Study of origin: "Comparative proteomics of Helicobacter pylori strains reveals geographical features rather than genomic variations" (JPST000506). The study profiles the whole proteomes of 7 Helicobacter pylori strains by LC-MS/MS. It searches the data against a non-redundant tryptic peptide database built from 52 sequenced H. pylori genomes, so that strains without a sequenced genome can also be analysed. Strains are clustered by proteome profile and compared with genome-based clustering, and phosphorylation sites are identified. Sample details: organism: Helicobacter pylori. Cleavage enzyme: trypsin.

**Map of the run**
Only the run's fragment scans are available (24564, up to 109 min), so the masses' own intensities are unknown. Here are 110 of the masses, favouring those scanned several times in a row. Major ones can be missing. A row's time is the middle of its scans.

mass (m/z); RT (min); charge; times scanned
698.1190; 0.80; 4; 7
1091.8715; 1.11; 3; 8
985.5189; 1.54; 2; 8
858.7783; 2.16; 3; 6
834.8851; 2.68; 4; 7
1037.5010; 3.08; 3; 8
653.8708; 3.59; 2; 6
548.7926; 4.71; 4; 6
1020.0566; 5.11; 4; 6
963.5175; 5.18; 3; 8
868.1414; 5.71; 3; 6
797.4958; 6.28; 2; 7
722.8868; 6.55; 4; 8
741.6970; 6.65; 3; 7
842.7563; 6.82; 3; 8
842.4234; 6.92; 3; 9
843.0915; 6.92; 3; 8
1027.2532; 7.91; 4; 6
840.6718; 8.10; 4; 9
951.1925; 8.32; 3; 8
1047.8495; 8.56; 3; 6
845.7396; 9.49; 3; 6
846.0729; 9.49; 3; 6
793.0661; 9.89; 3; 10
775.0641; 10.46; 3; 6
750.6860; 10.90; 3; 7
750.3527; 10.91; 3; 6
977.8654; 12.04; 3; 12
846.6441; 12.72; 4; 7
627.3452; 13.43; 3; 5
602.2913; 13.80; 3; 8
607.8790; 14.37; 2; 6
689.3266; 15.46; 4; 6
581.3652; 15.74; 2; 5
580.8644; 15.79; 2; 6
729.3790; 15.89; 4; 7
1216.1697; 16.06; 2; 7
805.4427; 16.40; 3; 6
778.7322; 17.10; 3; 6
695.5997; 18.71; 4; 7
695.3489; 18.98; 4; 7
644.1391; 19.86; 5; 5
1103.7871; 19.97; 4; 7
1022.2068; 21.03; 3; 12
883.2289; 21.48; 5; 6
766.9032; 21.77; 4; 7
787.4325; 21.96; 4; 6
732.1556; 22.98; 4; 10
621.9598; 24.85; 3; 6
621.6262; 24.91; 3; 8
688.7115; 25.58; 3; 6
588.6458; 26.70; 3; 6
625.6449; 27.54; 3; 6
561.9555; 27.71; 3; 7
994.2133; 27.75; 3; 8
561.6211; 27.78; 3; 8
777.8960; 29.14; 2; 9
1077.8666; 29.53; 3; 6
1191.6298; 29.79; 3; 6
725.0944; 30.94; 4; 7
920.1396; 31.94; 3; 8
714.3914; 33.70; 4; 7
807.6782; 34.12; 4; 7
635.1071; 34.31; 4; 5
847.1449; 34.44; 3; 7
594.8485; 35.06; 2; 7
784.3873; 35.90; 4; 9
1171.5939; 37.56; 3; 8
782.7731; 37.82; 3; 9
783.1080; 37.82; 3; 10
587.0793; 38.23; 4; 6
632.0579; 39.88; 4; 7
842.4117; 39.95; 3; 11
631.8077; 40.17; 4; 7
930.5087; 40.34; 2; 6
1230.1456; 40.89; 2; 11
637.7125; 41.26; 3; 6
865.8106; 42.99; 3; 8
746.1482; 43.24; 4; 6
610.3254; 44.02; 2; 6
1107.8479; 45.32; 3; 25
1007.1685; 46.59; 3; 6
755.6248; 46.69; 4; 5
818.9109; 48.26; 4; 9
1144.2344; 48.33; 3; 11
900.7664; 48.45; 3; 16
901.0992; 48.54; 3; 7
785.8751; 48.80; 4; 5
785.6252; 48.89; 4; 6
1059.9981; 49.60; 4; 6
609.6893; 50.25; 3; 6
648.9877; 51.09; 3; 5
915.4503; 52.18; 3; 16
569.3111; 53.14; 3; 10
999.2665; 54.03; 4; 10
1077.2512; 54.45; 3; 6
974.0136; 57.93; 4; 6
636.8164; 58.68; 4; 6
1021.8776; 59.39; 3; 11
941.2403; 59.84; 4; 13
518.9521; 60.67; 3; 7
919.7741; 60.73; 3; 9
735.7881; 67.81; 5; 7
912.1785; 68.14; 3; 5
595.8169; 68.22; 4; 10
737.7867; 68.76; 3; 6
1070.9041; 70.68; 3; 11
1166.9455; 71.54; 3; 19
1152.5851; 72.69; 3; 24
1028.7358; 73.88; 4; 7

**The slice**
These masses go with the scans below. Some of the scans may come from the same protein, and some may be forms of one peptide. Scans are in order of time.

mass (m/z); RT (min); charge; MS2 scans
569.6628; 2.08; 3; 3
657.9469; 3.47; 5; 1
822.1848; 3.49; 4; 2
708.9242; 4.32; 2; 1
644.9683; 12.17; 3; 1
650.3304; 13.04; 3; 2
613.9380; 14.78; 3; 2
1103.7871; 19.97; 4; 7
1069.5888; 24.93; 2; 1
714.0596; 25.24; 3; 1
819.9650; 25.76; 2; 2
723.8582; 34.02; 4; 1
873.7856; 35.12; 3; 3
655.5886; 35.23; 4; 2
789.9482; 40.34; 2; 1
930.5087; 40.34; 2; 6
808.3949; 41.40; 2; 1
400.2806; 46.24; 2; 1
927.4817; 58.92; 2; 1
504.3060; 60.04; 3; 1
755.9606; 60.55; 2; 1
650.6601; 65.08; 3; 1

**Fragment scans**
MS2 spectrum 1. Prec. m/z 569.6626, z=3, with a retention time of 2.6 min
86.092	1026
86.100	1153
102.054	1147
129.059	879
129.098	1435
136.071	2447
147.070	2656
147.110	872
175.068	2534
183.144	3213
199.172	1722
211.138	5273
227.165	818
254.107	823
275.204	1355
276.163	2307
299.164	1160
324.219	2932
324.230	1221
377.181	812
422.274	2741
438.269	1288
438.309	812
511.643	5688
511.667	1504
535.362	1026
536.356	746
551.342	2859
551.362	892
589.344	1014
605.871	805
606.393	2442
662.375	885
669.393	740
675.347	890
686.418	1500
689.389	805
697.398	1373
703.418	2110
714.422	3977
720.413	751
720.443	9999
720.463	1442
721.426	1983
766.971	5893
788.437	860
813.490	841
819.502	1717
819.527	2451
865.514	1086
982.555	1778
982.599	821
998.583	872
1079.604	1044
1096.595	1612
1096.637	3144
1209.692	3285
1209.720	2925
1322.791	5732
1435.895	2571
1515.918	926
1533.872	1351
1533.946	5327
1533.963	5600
Peptide: SSPLIINYVNAIFKK
Assignment confidence: high
From: DNA 3'-5' helicase (A0A6F8EMZ7)
Annotated peaks: 147.110 (y1), 175.068 (b2), 254.107 (b3-H2O), 275.204 (y2), 377.181 (int(NYV)), 422.274 (y3), 511.643 (y13^3), 535.362 (y4), 606.393 (y5), 703.418 (y6-NH3), 720.443 (y6), 766.971 (y13^2), 819.502 (y7), 982.555 (y8), 1079.604 (y9-NH3), 1096.595 (y9), 1209.692 (y10), 1322.791 (y11), 1435.895 (y12), 1515.918 (y13-NH3)

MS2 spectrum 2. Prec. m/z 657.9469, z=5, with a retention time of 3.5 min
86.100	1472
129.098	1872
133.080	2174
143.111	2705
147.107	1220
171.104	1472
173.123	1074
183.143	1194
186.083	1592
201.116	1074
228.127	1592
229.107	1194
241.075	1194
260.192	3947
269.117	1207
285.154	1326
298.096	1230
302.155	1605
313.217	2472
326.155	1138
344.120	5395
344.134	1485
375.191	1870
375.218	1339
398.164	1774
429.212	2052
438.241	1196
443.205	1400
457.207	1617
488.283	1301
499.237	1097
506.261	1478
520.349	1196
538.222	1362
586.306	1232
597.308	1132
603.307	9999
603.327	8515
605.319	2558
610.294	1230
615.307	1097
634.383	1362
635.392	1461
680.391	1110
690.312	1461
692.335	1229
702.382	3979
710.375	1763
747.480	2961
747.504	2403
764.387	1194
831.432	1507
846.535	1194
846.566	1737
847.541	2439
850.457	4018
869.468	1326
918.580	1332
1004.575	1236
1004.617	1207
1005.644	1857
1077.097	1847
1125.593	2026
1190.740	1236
Peptide: GLGNLFSLVHESQKPISYLSVGQEVPMDLK
Assignment confidence: low
From: Flagellar biosynthesis protein FlhF (flhF, O25679), if the peptide is right
Annotated peaks: 260.192 (y2), 302.155 (y5^2), 375.218 (y3), 438.241 (b5-NH3), 506.261 (y4), 603.327 (y5), 702.382 (y6), 831.432 (y7)

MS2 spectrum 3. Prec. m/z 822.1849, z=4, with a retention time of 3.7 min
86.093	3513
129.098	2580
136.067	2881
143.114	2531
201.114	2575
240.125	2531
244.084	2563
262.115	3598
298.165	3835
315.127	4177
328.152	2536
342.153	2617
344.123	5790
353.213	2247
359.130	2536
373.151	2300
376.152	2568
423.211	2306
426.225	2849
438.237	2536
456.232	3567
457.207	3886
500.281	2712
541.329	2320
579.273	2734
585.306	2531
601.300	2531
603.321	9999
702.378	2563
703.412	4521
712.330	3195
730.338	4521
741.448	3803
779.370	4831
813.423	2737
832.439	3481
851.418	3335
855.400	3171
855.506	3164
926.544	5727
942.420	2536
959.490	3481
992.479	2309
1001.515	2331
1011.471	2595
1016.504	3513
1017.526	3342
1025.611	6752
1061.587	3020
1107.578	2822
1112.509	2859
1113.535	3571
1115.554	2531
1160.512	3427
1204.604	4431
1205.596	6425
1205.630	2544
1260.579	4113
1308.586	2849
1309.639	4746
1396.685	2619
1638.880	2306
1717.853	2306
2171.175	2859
Peptide: GLGNLFSLVHESQKPISYLSVGQEVPMDLK
Assignment confidence: low
From: Flagellar biosynthesis protein FlhF (flhF, O25679), if the peptide is right
Annotated peaks: 438.237 (b5-NH3), 585.306 (b6-NH3), 603.321 (y5), 702.378 (y6), 813.423 (y7-H2O), 959.490 (y8), 1016.504 (y9), 1115.554 (y20-H2O^2), 2171.175 (b20)

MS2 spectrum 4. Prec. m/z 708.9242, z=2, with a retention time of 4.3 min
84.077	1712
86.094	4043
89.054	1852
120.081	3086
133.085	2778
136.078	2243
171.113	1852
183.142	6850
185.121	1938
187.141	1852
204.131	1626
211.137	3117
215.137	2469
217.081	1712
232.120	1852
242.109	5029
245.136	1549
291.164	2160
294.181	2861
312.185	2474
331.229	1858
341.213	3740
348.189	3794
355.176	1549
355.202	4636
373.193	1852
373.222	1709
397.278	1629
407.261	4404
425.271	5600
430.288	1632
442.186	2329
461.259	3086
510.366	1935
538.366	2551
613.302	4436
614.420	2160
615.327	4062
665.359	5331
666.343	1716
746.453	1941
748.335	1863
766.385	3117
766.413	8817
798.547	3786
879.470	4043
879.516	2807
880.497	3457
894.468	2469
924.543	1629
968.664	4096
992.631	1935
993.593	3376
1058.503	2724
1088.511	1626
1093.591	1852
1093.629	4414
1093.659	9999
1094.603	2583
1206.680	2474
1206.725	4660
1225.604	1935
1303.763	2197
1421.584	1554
Peptide: IPITLITGFLGSGK
Assignment confidence: high
From: GTP-binding protein (EC547_04265, A0AB37V0E2)
Annotated peaks: 86.094 (imm L/I), 120.081 (imm F), 204.131 (y2), 291.164 (y3), 348.189 (y4), 407.261 (b4-H2O), 425.271 (b4), 510.366 (a5), 538.366 (b5), 665.359 (y7), 766.413 (y8), 1093.629 (y11), 1206.725 (y12), 1303.763 (y13)

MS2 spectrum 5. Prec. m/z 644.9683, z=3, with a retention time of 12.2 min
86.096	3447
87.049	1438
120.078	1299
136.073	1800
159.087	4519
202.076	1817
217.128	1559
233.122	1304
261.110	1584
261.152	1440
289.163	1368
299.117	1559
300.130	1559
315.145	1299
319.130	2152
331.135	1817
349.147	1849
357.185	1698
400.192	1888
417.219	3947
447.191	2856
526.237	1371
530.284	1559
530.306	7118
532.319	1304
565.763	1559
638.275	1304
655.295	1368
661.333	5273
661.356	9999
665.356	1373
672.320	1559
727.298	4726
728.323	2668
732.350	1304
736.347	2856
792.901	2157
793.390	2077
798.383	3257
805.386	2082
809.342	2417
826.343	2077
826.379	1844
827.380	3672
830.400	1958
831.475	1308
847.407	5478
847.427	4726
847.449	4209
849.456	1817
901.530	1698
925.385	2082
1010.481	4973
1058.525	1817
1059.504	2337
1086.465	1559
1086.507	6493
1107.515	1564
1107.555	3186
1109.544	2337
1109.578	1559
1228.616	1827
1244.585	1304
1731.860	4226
Peptide: NSFLQDVPYWMLQNR with a sodium ion in place of a proton (+21.982 Da); the site is not settled
Assignment confidence: fairly high
From: Tumor necrosis factor alpha-inducing protein (AA977_02720, A0A1A9HEG3)
Annotated peaks: 86.096 (imm L/I), 136.073 (imm Y), 289.163 (y2), 331.135 (b3-H2O), 349.147 (b3), 400.192 (y3-NH3), 417.219 (y3), 530.306 (y4), 661.356 (y5), 672.320 (y10^2), 727.298 (b6), 736.347 (y11^2), 792.901 (y12^2), 798.383 (a7), 809.342 (b7-NH3), 826.379 (b7), 830.400 (y6-NH3), 847.427 (y6), 1010.481 (y7), 1086.507 (b9), 1107.555 (y8), 1731.860 (y13)

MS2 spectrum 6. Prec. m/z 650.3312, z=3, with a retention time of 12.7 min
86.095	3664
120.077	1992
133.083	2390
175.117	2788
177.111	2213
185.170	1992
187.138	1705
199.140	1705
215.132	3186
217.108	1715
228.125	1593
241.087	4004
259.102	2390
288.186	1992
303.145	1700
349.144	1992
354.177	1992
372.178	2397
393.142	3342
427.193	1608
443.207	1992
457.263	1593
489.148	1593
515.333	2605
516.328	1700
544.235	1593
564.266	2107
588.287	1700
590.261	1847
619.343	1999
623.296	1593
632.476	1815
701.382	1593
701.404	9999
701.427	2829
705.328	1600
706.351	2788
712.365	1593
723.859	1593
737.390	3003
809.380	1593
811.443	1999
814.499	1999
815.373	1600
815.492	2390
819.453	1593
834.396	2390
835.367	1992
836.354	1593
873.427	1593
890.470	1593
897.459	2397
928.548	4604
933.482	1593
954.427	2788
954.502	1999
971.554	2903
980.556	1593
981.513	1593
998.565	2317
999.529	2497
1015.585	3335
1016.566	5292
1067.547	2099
Peptide: NGSIAYNDVSNLWNIIR
Assignment confidence: high
From: Toxin (F7218_05675, A0A7K1P1H8)
Annotated peaks: 86.095 (imm L/I), 175.117 (y1), 259.102 (b3), 354.177 (b4-H2O), 393.142 (int(YND)), 515.333 (y4), 588.287 (b6-H2O), 701.404 (y5), 814.499 (y6), 835.367 (b8), 928.548 (y7), 998.565 (y8-NH3), 1015.585 (y8)

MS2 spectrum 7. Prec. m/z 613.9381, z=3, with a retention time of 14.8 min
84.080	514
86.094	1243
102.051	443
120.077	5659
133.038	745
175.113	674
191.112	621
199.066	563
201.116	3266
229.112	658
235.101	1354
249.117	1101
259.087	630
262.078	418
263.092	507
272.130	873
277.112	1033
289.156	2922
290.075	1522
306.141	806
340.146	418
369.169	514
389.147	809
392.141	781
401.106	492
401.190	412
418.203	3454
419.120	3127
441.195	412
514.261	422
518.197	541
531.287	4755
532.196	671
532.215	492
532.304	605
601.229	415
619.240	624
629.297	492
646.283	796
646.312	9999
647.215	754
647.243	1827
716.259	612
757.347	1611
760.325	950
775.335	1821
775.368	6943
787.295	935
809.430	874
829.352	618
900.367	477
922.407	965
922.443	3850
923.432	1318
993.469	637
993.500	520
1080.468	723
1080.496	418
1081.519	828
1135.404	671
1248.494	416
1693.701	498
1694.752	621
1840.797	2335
Peptide: DLC[Carbamidomethyl]EEISAFEDLENR
Assignment confidence: high
From: Adenylosuccinate synthetase (purA, P56137)
Annotated peaks: 86.094 (imm L/I), 272.130 (y2-NH3), 289.156 (y2), 389.147 (b3), 418.203 (y3), 514.261 (y4-NH3), 518.197 (b4), 531.287 (y4), 619.240 (a5), 629.297 (y5-NH3), 646.312 (y5), 647.243 (b5), 757.347 (y6-H2O), 760.325 (b6), 775.368 (y6), 829.352 (b7-H2O), 900.367 (b8-H2O), 922.443 (y7), 993.469 (y8), 1080.496 (y9)

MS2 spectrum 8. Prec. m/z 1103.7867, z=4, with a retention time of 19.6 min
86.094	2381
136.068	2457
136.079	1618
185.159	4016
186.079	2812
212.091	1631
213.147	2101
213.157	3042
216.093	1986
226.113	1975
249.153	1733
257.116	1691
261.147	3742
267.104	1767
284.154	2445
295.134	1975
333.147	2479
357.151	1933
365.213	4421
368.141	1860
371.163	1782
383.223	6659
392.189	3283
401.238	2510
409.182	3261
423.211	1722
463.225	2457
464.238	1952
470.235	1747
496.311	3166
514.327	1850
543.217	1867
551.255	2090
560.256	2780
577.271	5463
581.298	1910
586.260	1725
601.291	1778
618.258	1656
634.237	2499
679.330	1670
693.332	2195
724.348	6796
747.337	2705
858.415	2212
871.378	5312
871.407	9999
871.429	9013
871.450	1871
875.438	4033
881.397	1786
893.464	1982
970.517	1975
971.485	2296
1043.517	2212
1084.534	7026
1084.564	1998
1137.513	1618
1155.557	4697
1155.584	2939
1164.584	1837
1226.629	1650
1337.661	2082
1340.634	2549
Peptide: SVLTIDLALENRHYFNTN[Deamidated]SYFYAIGGFGRDLLVNSMGDK
Assignment confidence: very low
Next best: SVLTIDLALENRHYFN[Deamidated]TNSYFYAIGGFGRDLLVNSMGDK, very low; SVLTIDLALEN[Deamidated]RHYFNTNSYFYAIGGFGRDLLVNSMGDK, very low; SVLTIDLALENRHYFNTNSYFYAIGGFGRDLLVNSMGDK as its M+1 isotope, very low
The extra dalton could be deamidation or an isotope peak.
From: a variant or close relative of Toxin (F7218_05675, A0A7K1P1H8), if the peptide is right
Annotated peaks, assuming the first: 86.094 (imm L/I), 136.079 (imm Y), 383.223 (b4-H2O), 401.238 (b4), 423.211 (y8-H2O^2), 496.311 (b5-H2O), 514.327 (b5), 634.237 (y6-NH3), 875.438 (y17^2), 1043.517 (b18-NH3^2), 1155.557 (y21^2)

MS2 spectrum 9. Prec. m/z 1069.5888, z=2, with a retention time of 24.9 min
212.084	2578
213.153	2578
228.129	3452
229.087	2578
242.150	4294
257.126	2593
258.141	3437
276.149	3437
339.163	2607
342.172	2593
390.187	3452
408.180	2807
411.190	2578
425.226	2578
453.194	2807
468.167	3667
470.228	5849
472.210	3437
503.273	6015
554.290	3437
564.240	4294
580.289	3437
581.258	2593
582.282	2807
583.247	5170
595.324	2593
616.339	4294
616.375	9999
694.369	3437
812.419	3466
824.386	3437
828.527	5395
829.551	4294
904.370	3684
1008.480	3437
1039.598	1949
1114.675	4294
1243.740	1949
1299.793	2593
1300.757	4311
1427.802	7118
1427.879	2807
Peptide: LQQNNIQGEWVLVLLNEK
Assignment confidence: fairly high
From: Ribosomal RNA small subunit methyltransferase I (rsmI, A0A7K1P0U8)
Annotated peaks: 242.150 (b2), 258.141 (y2-H2O), 580.289 (b5-H2O), 581.258 (b5-NH3), 616.375 (y5), 694.369 (b6-NH3), 828.527 (y7), 1008.480 (b9-NH3), 1427.802 (y12)

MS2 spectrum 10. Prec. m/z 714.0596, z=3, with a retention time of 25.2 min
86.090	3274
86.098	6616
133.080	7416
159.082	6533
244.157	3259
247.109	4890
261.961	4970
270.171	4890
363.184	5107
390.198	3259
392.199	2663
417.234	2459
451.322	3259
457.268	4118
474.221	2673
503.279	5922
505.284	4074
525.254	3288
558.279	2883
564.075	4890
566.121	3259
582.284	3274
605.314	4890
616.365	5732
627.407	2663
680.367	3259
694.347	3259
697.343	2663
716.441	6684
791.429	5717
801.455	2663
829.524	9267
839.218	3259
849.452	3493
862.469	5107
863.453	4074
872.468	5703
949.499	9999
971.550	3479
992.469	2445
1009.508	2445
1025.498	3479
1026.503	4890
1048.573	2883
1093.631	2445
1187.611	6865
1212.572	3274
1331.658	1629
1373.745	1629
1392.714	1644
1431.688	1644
Peptide: LQQNDIQGEWVLVLLNEK as its M+1 isotope
Assignment confidence: low
From: Ribosomal RNA small subunit methyltransferase I (rsmI, A0A7K1P0U8) (or a close relative), if the peptide is right
Annotated peaks: 86.098 (imm L/I), 390.198 (y3), 503.279 (y4), 616.365 (y5), 694.347 (b6-H2O), 949.499 (y16^2), 1026.503 (b9), 1212.572 (b10)

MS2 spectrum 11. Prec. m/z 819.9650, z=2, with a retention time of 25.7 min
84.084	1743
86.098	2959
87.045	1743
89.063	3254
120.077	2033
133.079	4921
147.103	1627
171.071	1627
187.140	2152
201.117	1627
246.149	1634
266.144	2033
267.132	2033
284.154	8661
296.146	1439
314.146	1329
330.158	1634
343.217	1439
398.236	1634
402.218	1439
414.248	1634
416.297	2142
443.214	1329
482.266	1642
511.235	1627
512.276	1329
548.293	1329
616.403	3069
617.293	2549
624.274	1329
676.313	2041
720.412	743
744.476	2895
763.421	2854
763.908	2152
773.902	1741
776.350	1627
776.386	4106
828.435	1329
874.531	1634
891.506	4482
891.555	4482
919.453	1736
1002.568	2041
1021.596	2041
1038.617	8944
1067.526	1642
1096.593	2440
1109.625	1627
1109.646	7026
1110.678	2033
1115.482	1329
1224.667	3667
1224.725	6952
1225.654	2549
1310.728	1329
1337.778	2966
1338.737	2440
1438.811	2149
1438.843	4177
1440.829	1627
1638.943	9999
Peptide: ISTIDAFFQSILRK
Assignment confidence: high
From: DNA 3'-5' helicase (A0A6F8EMZ7)
Annotated peaks: 86.098 (imm L/I), 416.297 (y3), 512.276 (b5-H2O), 616.403 (y5), 744.476 (y6), 763.421 (y13^2), 874.531 (y7-NH3), 891.555 (y7), 1021.596 (y8-NH3), 1038.617 (y8), 1109.646 (y9), 1224.667 (y10), 1337.778 (y11), 1438.811 (y12)

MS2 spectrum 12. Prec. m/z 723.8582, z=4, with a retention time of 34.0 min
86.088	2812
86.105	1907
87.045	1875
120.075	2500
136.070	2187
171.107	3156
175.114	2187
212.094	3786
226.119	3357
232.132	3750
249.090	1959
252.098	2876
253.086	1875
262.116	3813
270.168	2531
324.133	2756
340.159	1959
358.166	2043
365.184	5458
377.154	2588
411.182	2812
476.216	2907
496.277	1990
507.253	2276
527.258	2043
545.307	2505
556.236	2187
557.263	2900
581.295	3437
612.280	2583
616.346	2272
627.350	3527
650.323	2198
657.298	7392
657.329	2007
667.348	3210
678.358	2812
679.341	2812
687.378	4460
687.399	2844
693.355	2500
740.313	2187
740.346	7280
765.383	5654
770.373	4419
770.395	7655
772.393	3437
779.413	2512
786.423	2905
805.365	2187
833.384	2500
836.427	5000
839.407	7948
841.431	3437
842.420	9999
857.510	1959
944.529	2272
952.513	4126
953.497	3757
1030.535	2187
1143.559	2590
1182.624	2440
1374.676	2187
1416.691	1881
Peptide: HNIPYDVLPGANALTTAFC[Carbamidomethyl]ASGFLEGR as its M+1 isotope
Assignment confidence: low
From: Ribosomal RNA small subunit methyltransferase I (rsmI, A0A7K1P0U8), if the peptide is right
Annotated peaks: 678.358 (y6), 765.383 (y7), 836.427 (y8), 839.407 (b7)

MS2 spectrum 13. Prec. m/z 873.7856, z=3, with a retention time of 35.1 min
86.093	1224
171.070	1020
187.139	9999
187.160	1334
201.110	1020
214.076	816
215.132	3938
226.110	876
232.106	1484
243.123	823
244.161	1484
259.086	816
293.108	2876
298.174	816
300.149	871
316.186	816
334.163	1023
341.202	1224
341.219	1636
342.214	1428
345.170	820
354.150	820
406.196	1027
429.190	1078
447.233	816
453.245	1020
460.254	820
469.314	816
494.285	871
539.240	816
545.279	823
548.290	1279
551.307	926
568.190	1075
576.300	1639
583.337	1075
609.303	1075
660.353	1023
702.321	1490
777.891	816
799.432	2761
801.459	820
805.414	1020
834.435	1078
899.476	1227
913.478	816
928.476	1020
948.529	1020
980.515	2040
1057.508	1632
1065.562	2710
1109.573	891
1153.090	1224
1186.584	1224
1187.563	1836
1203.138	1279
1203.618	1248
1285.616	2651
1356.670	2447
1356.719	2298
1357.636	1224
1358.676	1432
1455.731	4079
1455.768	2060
Peptide: TLTSSGLYEIVVAVEEESENKPPK
Assignment confidence: high
From: a variant or close relative of Flagellar biosynthesis protein FlhF (flhF, O25679)
Annotated peaks: 244.161 (y2), 298.174 (b3-H2O), 316.186 (b3), 341.219 (y3), 406.196 (int(LYE)), 469.314 (y4), 660.353 (b7), 777.891 (y14^2), 799.432 (y7), 805.414 (b8-H2O), 834.435 (y15^2), 928.476 (y8), 980.515 (y17^2), 1057.508 (y9), 1065.562 (b10), 1285.616 (y11), 1356.670 (y12), 1455.731 (y13)

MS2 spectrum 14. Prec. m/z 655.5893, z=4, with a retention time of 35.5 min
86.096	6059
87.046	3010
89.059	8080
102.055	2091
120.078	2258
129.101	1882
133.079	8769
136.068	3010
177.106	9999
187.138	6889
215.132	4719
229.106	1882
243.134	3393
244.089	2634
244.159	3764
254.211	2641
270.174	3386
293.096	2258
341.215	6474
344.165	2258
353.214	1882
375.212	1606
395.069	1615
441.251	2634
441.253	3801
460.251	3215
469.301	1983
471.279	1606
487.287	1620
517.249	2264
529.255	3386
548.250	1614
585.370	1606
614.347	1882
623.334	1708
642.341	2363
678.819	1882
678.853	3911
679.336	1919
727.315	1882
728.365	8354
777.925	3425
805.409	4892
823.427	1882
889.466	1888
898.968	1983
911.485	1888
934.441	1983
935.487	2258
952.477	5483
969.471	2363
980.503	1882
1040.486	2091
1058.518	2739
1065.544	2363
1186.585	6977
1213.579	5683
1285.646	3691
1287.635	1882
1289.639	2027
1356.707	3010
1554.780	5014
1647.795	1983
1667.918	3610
The same neutral mass as scan 13, in a different charge state and at about the same time. Shared peaks include that scan's b10, y3 and y17^2.
Peptide: TLTSSGLYEIVVAVEEESENKPPK
Assignment confidence: fairly high
From: a variant or close relative of Flagellar biosynthesis protein FlhF (flhF, O25679)
Annotated peaks: 86.096 (imm L/I), 102.055 (imm E), 129.101 (y1-H2O), 341.215 (y3), 529.255 (y9^2), 642.341 (b7-H2O), 728.365 (y13^2), 805.409 (b8-H2O), 823.427 (b8), 898.968 (y16^2), 934.441 (b9-H2O), 952.477 (b9), 980.503 (y17^2), 1040.486 (y9-NH3), 1065.544 (b10), 1285.646 (y11), 1554.780 (y14), 1667.918 (y15)

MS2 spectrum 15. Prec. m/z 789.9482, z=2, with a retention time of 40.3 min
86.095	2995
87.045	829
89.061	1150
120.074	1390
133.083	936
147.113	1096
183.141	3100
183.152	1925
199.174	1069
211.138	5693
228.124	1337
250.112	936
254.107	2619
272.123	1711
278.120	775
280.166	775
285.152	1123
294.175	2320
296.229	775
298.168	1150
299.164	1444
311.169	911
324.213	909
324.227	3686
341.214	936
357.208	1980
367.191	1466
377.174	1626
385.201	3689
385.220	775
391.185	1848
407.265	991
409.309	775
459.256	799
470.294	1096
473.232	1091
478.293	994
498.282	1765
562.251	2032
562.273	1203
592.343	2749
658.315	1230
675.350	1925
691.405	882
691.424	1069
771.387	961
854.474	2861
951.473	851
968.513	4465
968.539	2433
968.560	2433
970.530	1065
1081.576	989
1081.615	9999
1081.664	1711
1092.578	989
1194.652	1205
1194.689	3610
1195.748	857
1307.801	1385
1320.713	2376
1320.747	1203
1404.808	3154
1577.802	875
Relative to scan 1, the neutral mass is about 128.08 Da lighter. The peaks in common include that scan's y1. Moved by the same mass: scan 1's y7 to 691.405 (y6 here), y8 to 854.474 (y7 here), y9 to 968.513 (y8 here), y10 to 1081.615 (y9 here), y11 to 1194.689 (y10 here).
Peptide: SSPLIINYVNAIFK
Assignment confidence: high
From: DNA 3'-5' helicase (A0A6F8EMZ7)
Annotated peaks: 86.095 (imm L/I), 147.113 (y1), 272.123 (b3), 285.152 (int(VNA)), 294.175 (y2), 324.227 (int(PLI)), 341.214 (int(IIN)), 367.191 (b4-H2O), 385.201 (b4), 407.265 (y3), 470.294 (a5), 478.293 (y4), 498.282 (b5), 592.343 (y5), 691.405 (y6), 854.474 (y7), 951.473 (y8-NH3), 968.513 (y8), 970.530 (b9-NH3), 1081.615 (y9), 1194.689 (y10), 1404.808 (y12)

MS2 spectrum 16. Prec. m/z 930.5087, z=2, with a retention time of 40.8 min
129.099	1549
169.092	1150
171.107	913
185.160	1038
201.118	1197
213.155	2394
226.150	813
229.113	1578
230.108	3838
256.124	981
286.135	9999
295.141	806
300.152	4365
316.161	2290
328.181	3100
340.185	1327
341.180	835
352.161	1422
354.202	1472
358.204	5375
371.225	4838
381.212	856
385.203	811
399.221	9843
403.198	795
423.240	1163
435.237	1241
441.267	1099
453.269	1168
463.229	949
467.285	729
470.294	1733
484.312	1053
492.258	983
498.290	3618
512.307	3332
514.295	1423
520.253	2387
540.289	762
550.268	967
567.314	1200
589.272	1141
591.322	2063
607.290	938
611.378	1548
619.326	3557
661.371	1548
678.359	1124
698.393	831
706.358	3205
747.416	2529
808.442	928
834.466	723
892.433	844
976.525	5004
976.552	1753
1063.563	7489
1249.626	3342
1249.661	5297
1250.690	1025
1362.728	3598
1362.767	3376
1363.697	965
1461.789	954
Peptide: [Acetyl]-GTVVVGELPAGGPRSFFK
Assignment confidence: low
From: Cytotoxin-associated protein (cagA, A2RBN0), if the peptide is right
Annotated peaks: 300.152 (b3), 340.185 (int(ELP)), 371.225 (a4), 381.212 (b4-H2O), 385.203 (int(VVGE)), 399.221 (b4), 423.240 (y3-H2O), 470.294 (a5), 498.290 (b5), 1063.563 (y10), 1362.728 (y13), 1461.789 (y14)

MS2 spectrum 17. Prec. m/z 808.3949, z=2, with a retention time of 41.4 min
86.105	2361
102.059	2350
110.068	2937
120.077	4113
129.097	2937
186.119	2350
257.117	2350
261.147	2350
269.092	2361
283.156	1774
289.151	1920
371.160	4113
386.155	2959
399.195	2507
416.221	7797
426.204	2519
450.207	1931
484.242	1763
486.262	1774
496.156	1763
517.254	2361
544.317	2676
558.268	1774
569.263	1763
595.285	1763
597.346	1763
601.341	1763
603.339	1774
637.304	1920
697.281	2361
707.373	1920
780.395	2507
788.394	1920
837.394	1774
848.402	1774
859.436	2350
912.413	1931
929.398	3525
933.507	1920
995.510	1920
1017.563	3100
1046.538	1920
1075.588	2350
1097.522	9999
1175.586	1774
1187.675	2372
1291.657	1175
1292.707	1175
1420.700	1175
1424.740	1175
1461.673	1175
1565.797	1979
Peptide: no peptide assigned

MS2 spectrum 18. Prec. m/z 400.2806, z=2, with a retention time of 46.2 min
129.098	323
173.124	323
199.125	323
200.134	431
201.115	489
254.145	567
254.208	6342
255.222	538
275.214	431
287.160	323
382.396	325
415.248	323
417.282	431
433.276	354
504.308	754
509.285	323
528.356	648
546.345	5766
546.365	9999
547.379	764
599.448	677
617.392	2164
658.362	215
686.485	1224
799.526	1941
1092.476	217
Peptide: no confident match

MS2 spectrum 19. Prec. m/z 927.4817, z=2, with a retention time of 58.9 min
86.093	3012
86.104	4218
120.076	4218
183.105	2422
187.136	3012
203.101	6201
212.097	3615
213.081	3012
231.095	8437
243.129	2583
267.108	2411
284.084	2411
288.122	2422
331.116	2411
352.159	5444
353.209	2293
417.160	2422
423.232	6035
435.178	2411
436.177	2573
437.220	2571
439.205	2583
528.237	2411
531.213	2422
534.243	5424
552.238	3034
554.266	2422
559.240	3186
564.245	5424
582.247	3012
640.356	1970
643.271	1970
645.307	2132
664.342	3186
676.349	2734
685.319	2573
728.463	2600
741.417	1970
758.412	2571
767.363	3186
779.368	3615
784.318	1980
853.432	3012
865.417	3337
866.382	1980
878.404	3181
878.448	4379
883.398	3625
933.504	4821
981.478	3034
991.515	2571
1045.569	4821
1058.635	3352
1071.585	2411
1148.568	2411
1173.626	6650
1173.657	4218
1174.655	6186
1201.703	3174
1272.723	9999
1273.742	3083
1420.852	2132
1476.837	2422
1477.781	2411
Peptide: not identified

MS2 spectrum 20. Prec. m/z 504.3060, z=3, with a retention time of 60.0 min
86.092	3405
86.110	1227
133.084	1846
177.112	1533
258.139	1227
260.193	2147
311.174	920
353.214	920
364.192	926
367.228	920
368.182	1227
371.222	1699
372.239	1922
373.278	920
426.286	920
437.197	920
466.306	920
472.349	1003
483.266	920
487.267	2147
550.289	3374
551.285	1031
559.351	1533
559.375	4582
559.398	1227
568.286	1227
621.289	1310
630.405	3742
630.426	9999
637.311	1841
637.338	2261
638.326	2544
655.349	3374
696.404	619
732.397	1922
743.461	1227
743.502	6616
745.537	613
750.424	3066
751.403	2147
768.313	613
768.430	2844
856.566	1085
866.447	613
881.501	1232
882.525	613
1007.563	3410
Peptide: NPVGSISLLASVLLK
Assignment confidence: high
From: Sensor histidine kinase FlgS (flgS, O25026)
Annotated peaks: 260.193 (y2), 311.174 (b3), 373.278 (y3), 472.349 (y4), 550.289 (b6-H2O), 551.285 (b6-NH3), 559.375 (y5), 630.426 (y6), 637.338 (b7-H2O), 638.326 (b7-NH3), 655.349 (b7), 743.502 (y7), 750.424 (b8-H2O), 751.403 (b8-NH3), 768.430 (b8), 881.501 (b9)

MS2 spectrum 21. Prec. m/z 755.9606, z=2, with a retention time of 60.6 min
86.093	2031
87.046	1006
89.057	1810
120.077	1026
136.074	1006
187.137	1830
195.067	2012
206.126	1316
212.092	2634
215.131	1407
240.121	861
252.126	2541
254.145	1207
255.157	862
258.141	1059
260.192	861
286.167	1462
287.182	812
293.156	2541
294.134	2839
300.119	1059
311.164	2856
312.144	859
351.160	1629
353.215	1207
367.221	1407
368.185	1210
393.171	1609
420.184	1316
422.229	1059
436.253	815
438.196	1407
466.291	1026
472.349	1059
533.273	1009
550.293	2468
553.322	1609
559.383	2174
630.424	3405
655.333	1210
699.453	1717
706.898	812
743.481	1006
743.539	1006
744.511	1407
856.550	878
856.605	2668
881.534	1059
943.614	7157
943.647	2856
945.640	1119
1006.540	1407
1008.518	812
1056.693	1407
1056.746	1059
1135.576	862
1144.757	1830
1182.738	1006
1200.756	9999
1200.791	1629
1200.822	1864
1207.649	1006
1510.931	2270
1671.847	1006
Same neutral mass as scan 20, at another charge. Shared peaks include that scan's b7, y2, y4, y5 and y6.
Peptide: NPVGSISLLASVLLK
Assignment confidence: high
From: Sensor histidine kinase FlgS (flgS, O25026)
Annotated peaks: 260.192 (y2), 293.156 (b3-H2O), 351.160 (b4-NH3), 438.196 (b5-NH3), 472.349 (y4), 550.293 (b6-H2O), 559.383 (y5), 630.424 (y6), 655.333 (b7), 943.614 (y9), 1056.693 (y10), 1182.738 (y12-H2O), 1200.756 (y12)

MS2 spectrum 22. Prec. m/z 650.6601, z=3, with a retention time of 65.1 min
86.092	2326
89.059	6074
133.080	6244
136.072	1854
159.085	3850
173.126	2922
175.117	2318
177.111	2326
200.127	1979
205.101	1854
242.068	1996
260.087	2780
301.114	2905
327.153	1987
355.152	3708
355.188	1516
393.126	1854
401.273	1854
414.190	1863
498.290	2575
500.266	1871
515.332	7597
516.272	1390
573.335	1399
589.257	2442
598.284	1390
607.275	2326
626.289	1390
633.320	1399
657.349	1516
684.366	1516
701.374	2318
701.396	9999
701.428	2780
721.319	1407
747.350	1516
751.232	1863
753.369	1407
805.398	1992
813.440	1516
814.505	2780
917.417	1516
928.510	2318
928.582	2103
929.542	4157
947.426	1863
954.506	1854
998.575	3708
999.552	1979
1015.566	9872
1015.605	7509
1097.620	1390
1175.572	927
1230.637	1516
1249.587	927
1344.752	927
Against scan 6, the neutral mass is about 0.99 Da heavier. Shared peaks include scan 6's y1, y4, y5, y6 and y8. Shifted by that mass: that scan's b3 to 260.087.
Peptide: N[Deamidated]GSIAYNDVSNLWNIIR
Assignment confidence: fairly high
From: Toxin (F7218_05675, A0A7K1P1H8)
Annotated peaks: 175.117 (y1), 260.087 (b3), 515.332 (y4), 589.257 (b6-H2O), 607.275 (b6), 701.396 (y5), 721.319 (b7), 814.505 (y6), 917.417 (b9-H2O), 1015.566 (y8), 1097.620 (y9-NH3), 1249.587 (b12)

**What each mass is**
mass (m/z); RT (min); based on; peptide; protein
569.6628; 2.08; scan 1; SSPLIINYVNAIFKK; DNA 3'-5' helicase (A0A6F8EMZ7)
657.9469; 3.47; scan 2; GLGNLFSLVHESQKPISYLSVGQEVPMDLK (uncertain); flhF, if the peptide is right
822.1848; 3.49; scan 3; GLGNLFSLVHESQKPISYLSVGQEVPMDLK (uncertain); flhF, if the peptide is right
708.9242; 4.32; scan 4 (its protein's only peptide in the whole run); IPITLITGFLGSGK; GTP-binding protein (A0AB37V0E2) (rests on one peptide)
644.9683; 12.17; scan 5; NSFLQDVPYWMLQNR with a sodium ion in place of a proton (+21.982 Da) (unlocalised); Tumor necrosis factor alpha-inducing protein (A0A1A9HEG3)
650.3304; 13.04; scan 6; NGSIAYNDVSNLWNIIR; Toxin (A0A7K1P1H8)
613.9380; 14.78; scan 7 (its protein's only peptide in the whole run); DLC[Carbamidomethyl]EEISAFEDLENR; purA (rests on one peptide)
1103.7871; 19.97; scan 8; SVLTIDLALENRHYFNTN[Deamidated]SYFYAIGGFGRDLLVNSMGDK (only a guess); a variant or close relative of Toxin (A0A7K1P1H8), if the peptide is right
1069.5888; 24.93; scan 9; LQQNNIQGEWVLVLLNEK; rsmI
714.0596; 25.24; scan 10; LQQNDIQGEWVLVLLNEK as its M+1 isotope (uncertain); rsmI (or a close relative), if the peptide is right
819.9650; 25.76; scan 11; ISTIDAFFQSILRK; DNA 3'-5' helicase (A0A6F8EMZ7)
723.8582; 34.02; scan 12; HNIPYDVLPGANALTTAFC[Carbamidomethyl]ASGFLEGR as its M+1 isotope (uncertain); rsmI, if the peptide is right
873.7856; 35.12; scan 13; TLTSSGLYEIVVAVEEESENKPPK; a variant or close relative of flhF
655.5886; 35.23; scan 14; TLTSSGLYEIVVAVEEESENKPPK; a variant or close relative of flhF
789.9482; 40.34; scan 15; SSPLIINYVNAIFK; DNA 3'-5' helicase (A0A6F8EMZ7)
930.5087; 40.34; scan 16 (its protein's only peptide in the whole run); [Acetyl]-GTVVVGELPAGGPRSFFK (uncertain); cagA, if the peptide is right (rests on one peptide)
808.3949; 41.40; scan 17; unassigned; -
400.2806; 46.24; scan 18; unassigned; -
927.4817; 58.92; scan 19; unassigned; -
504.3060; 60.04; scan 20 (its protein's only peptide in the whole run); NPVGSISLLASVLLK; flgS (rests on one peptide)
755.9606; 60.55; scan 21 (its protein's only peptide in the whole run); NPVGSISLLASVLLK; flgS (rests on one peptide)
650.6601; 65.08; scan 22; N[Deamidated]GSIAYNDVSNLWNIIR; Toxin (A0A7K1P1H8)

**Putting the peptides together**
- Scans 1, 11 and 15: 3 peptides of DNA 3'-5' helicase (A0A6F8EMZ7). These scans cover residues 113-126 and 425-439 of its 949 residues.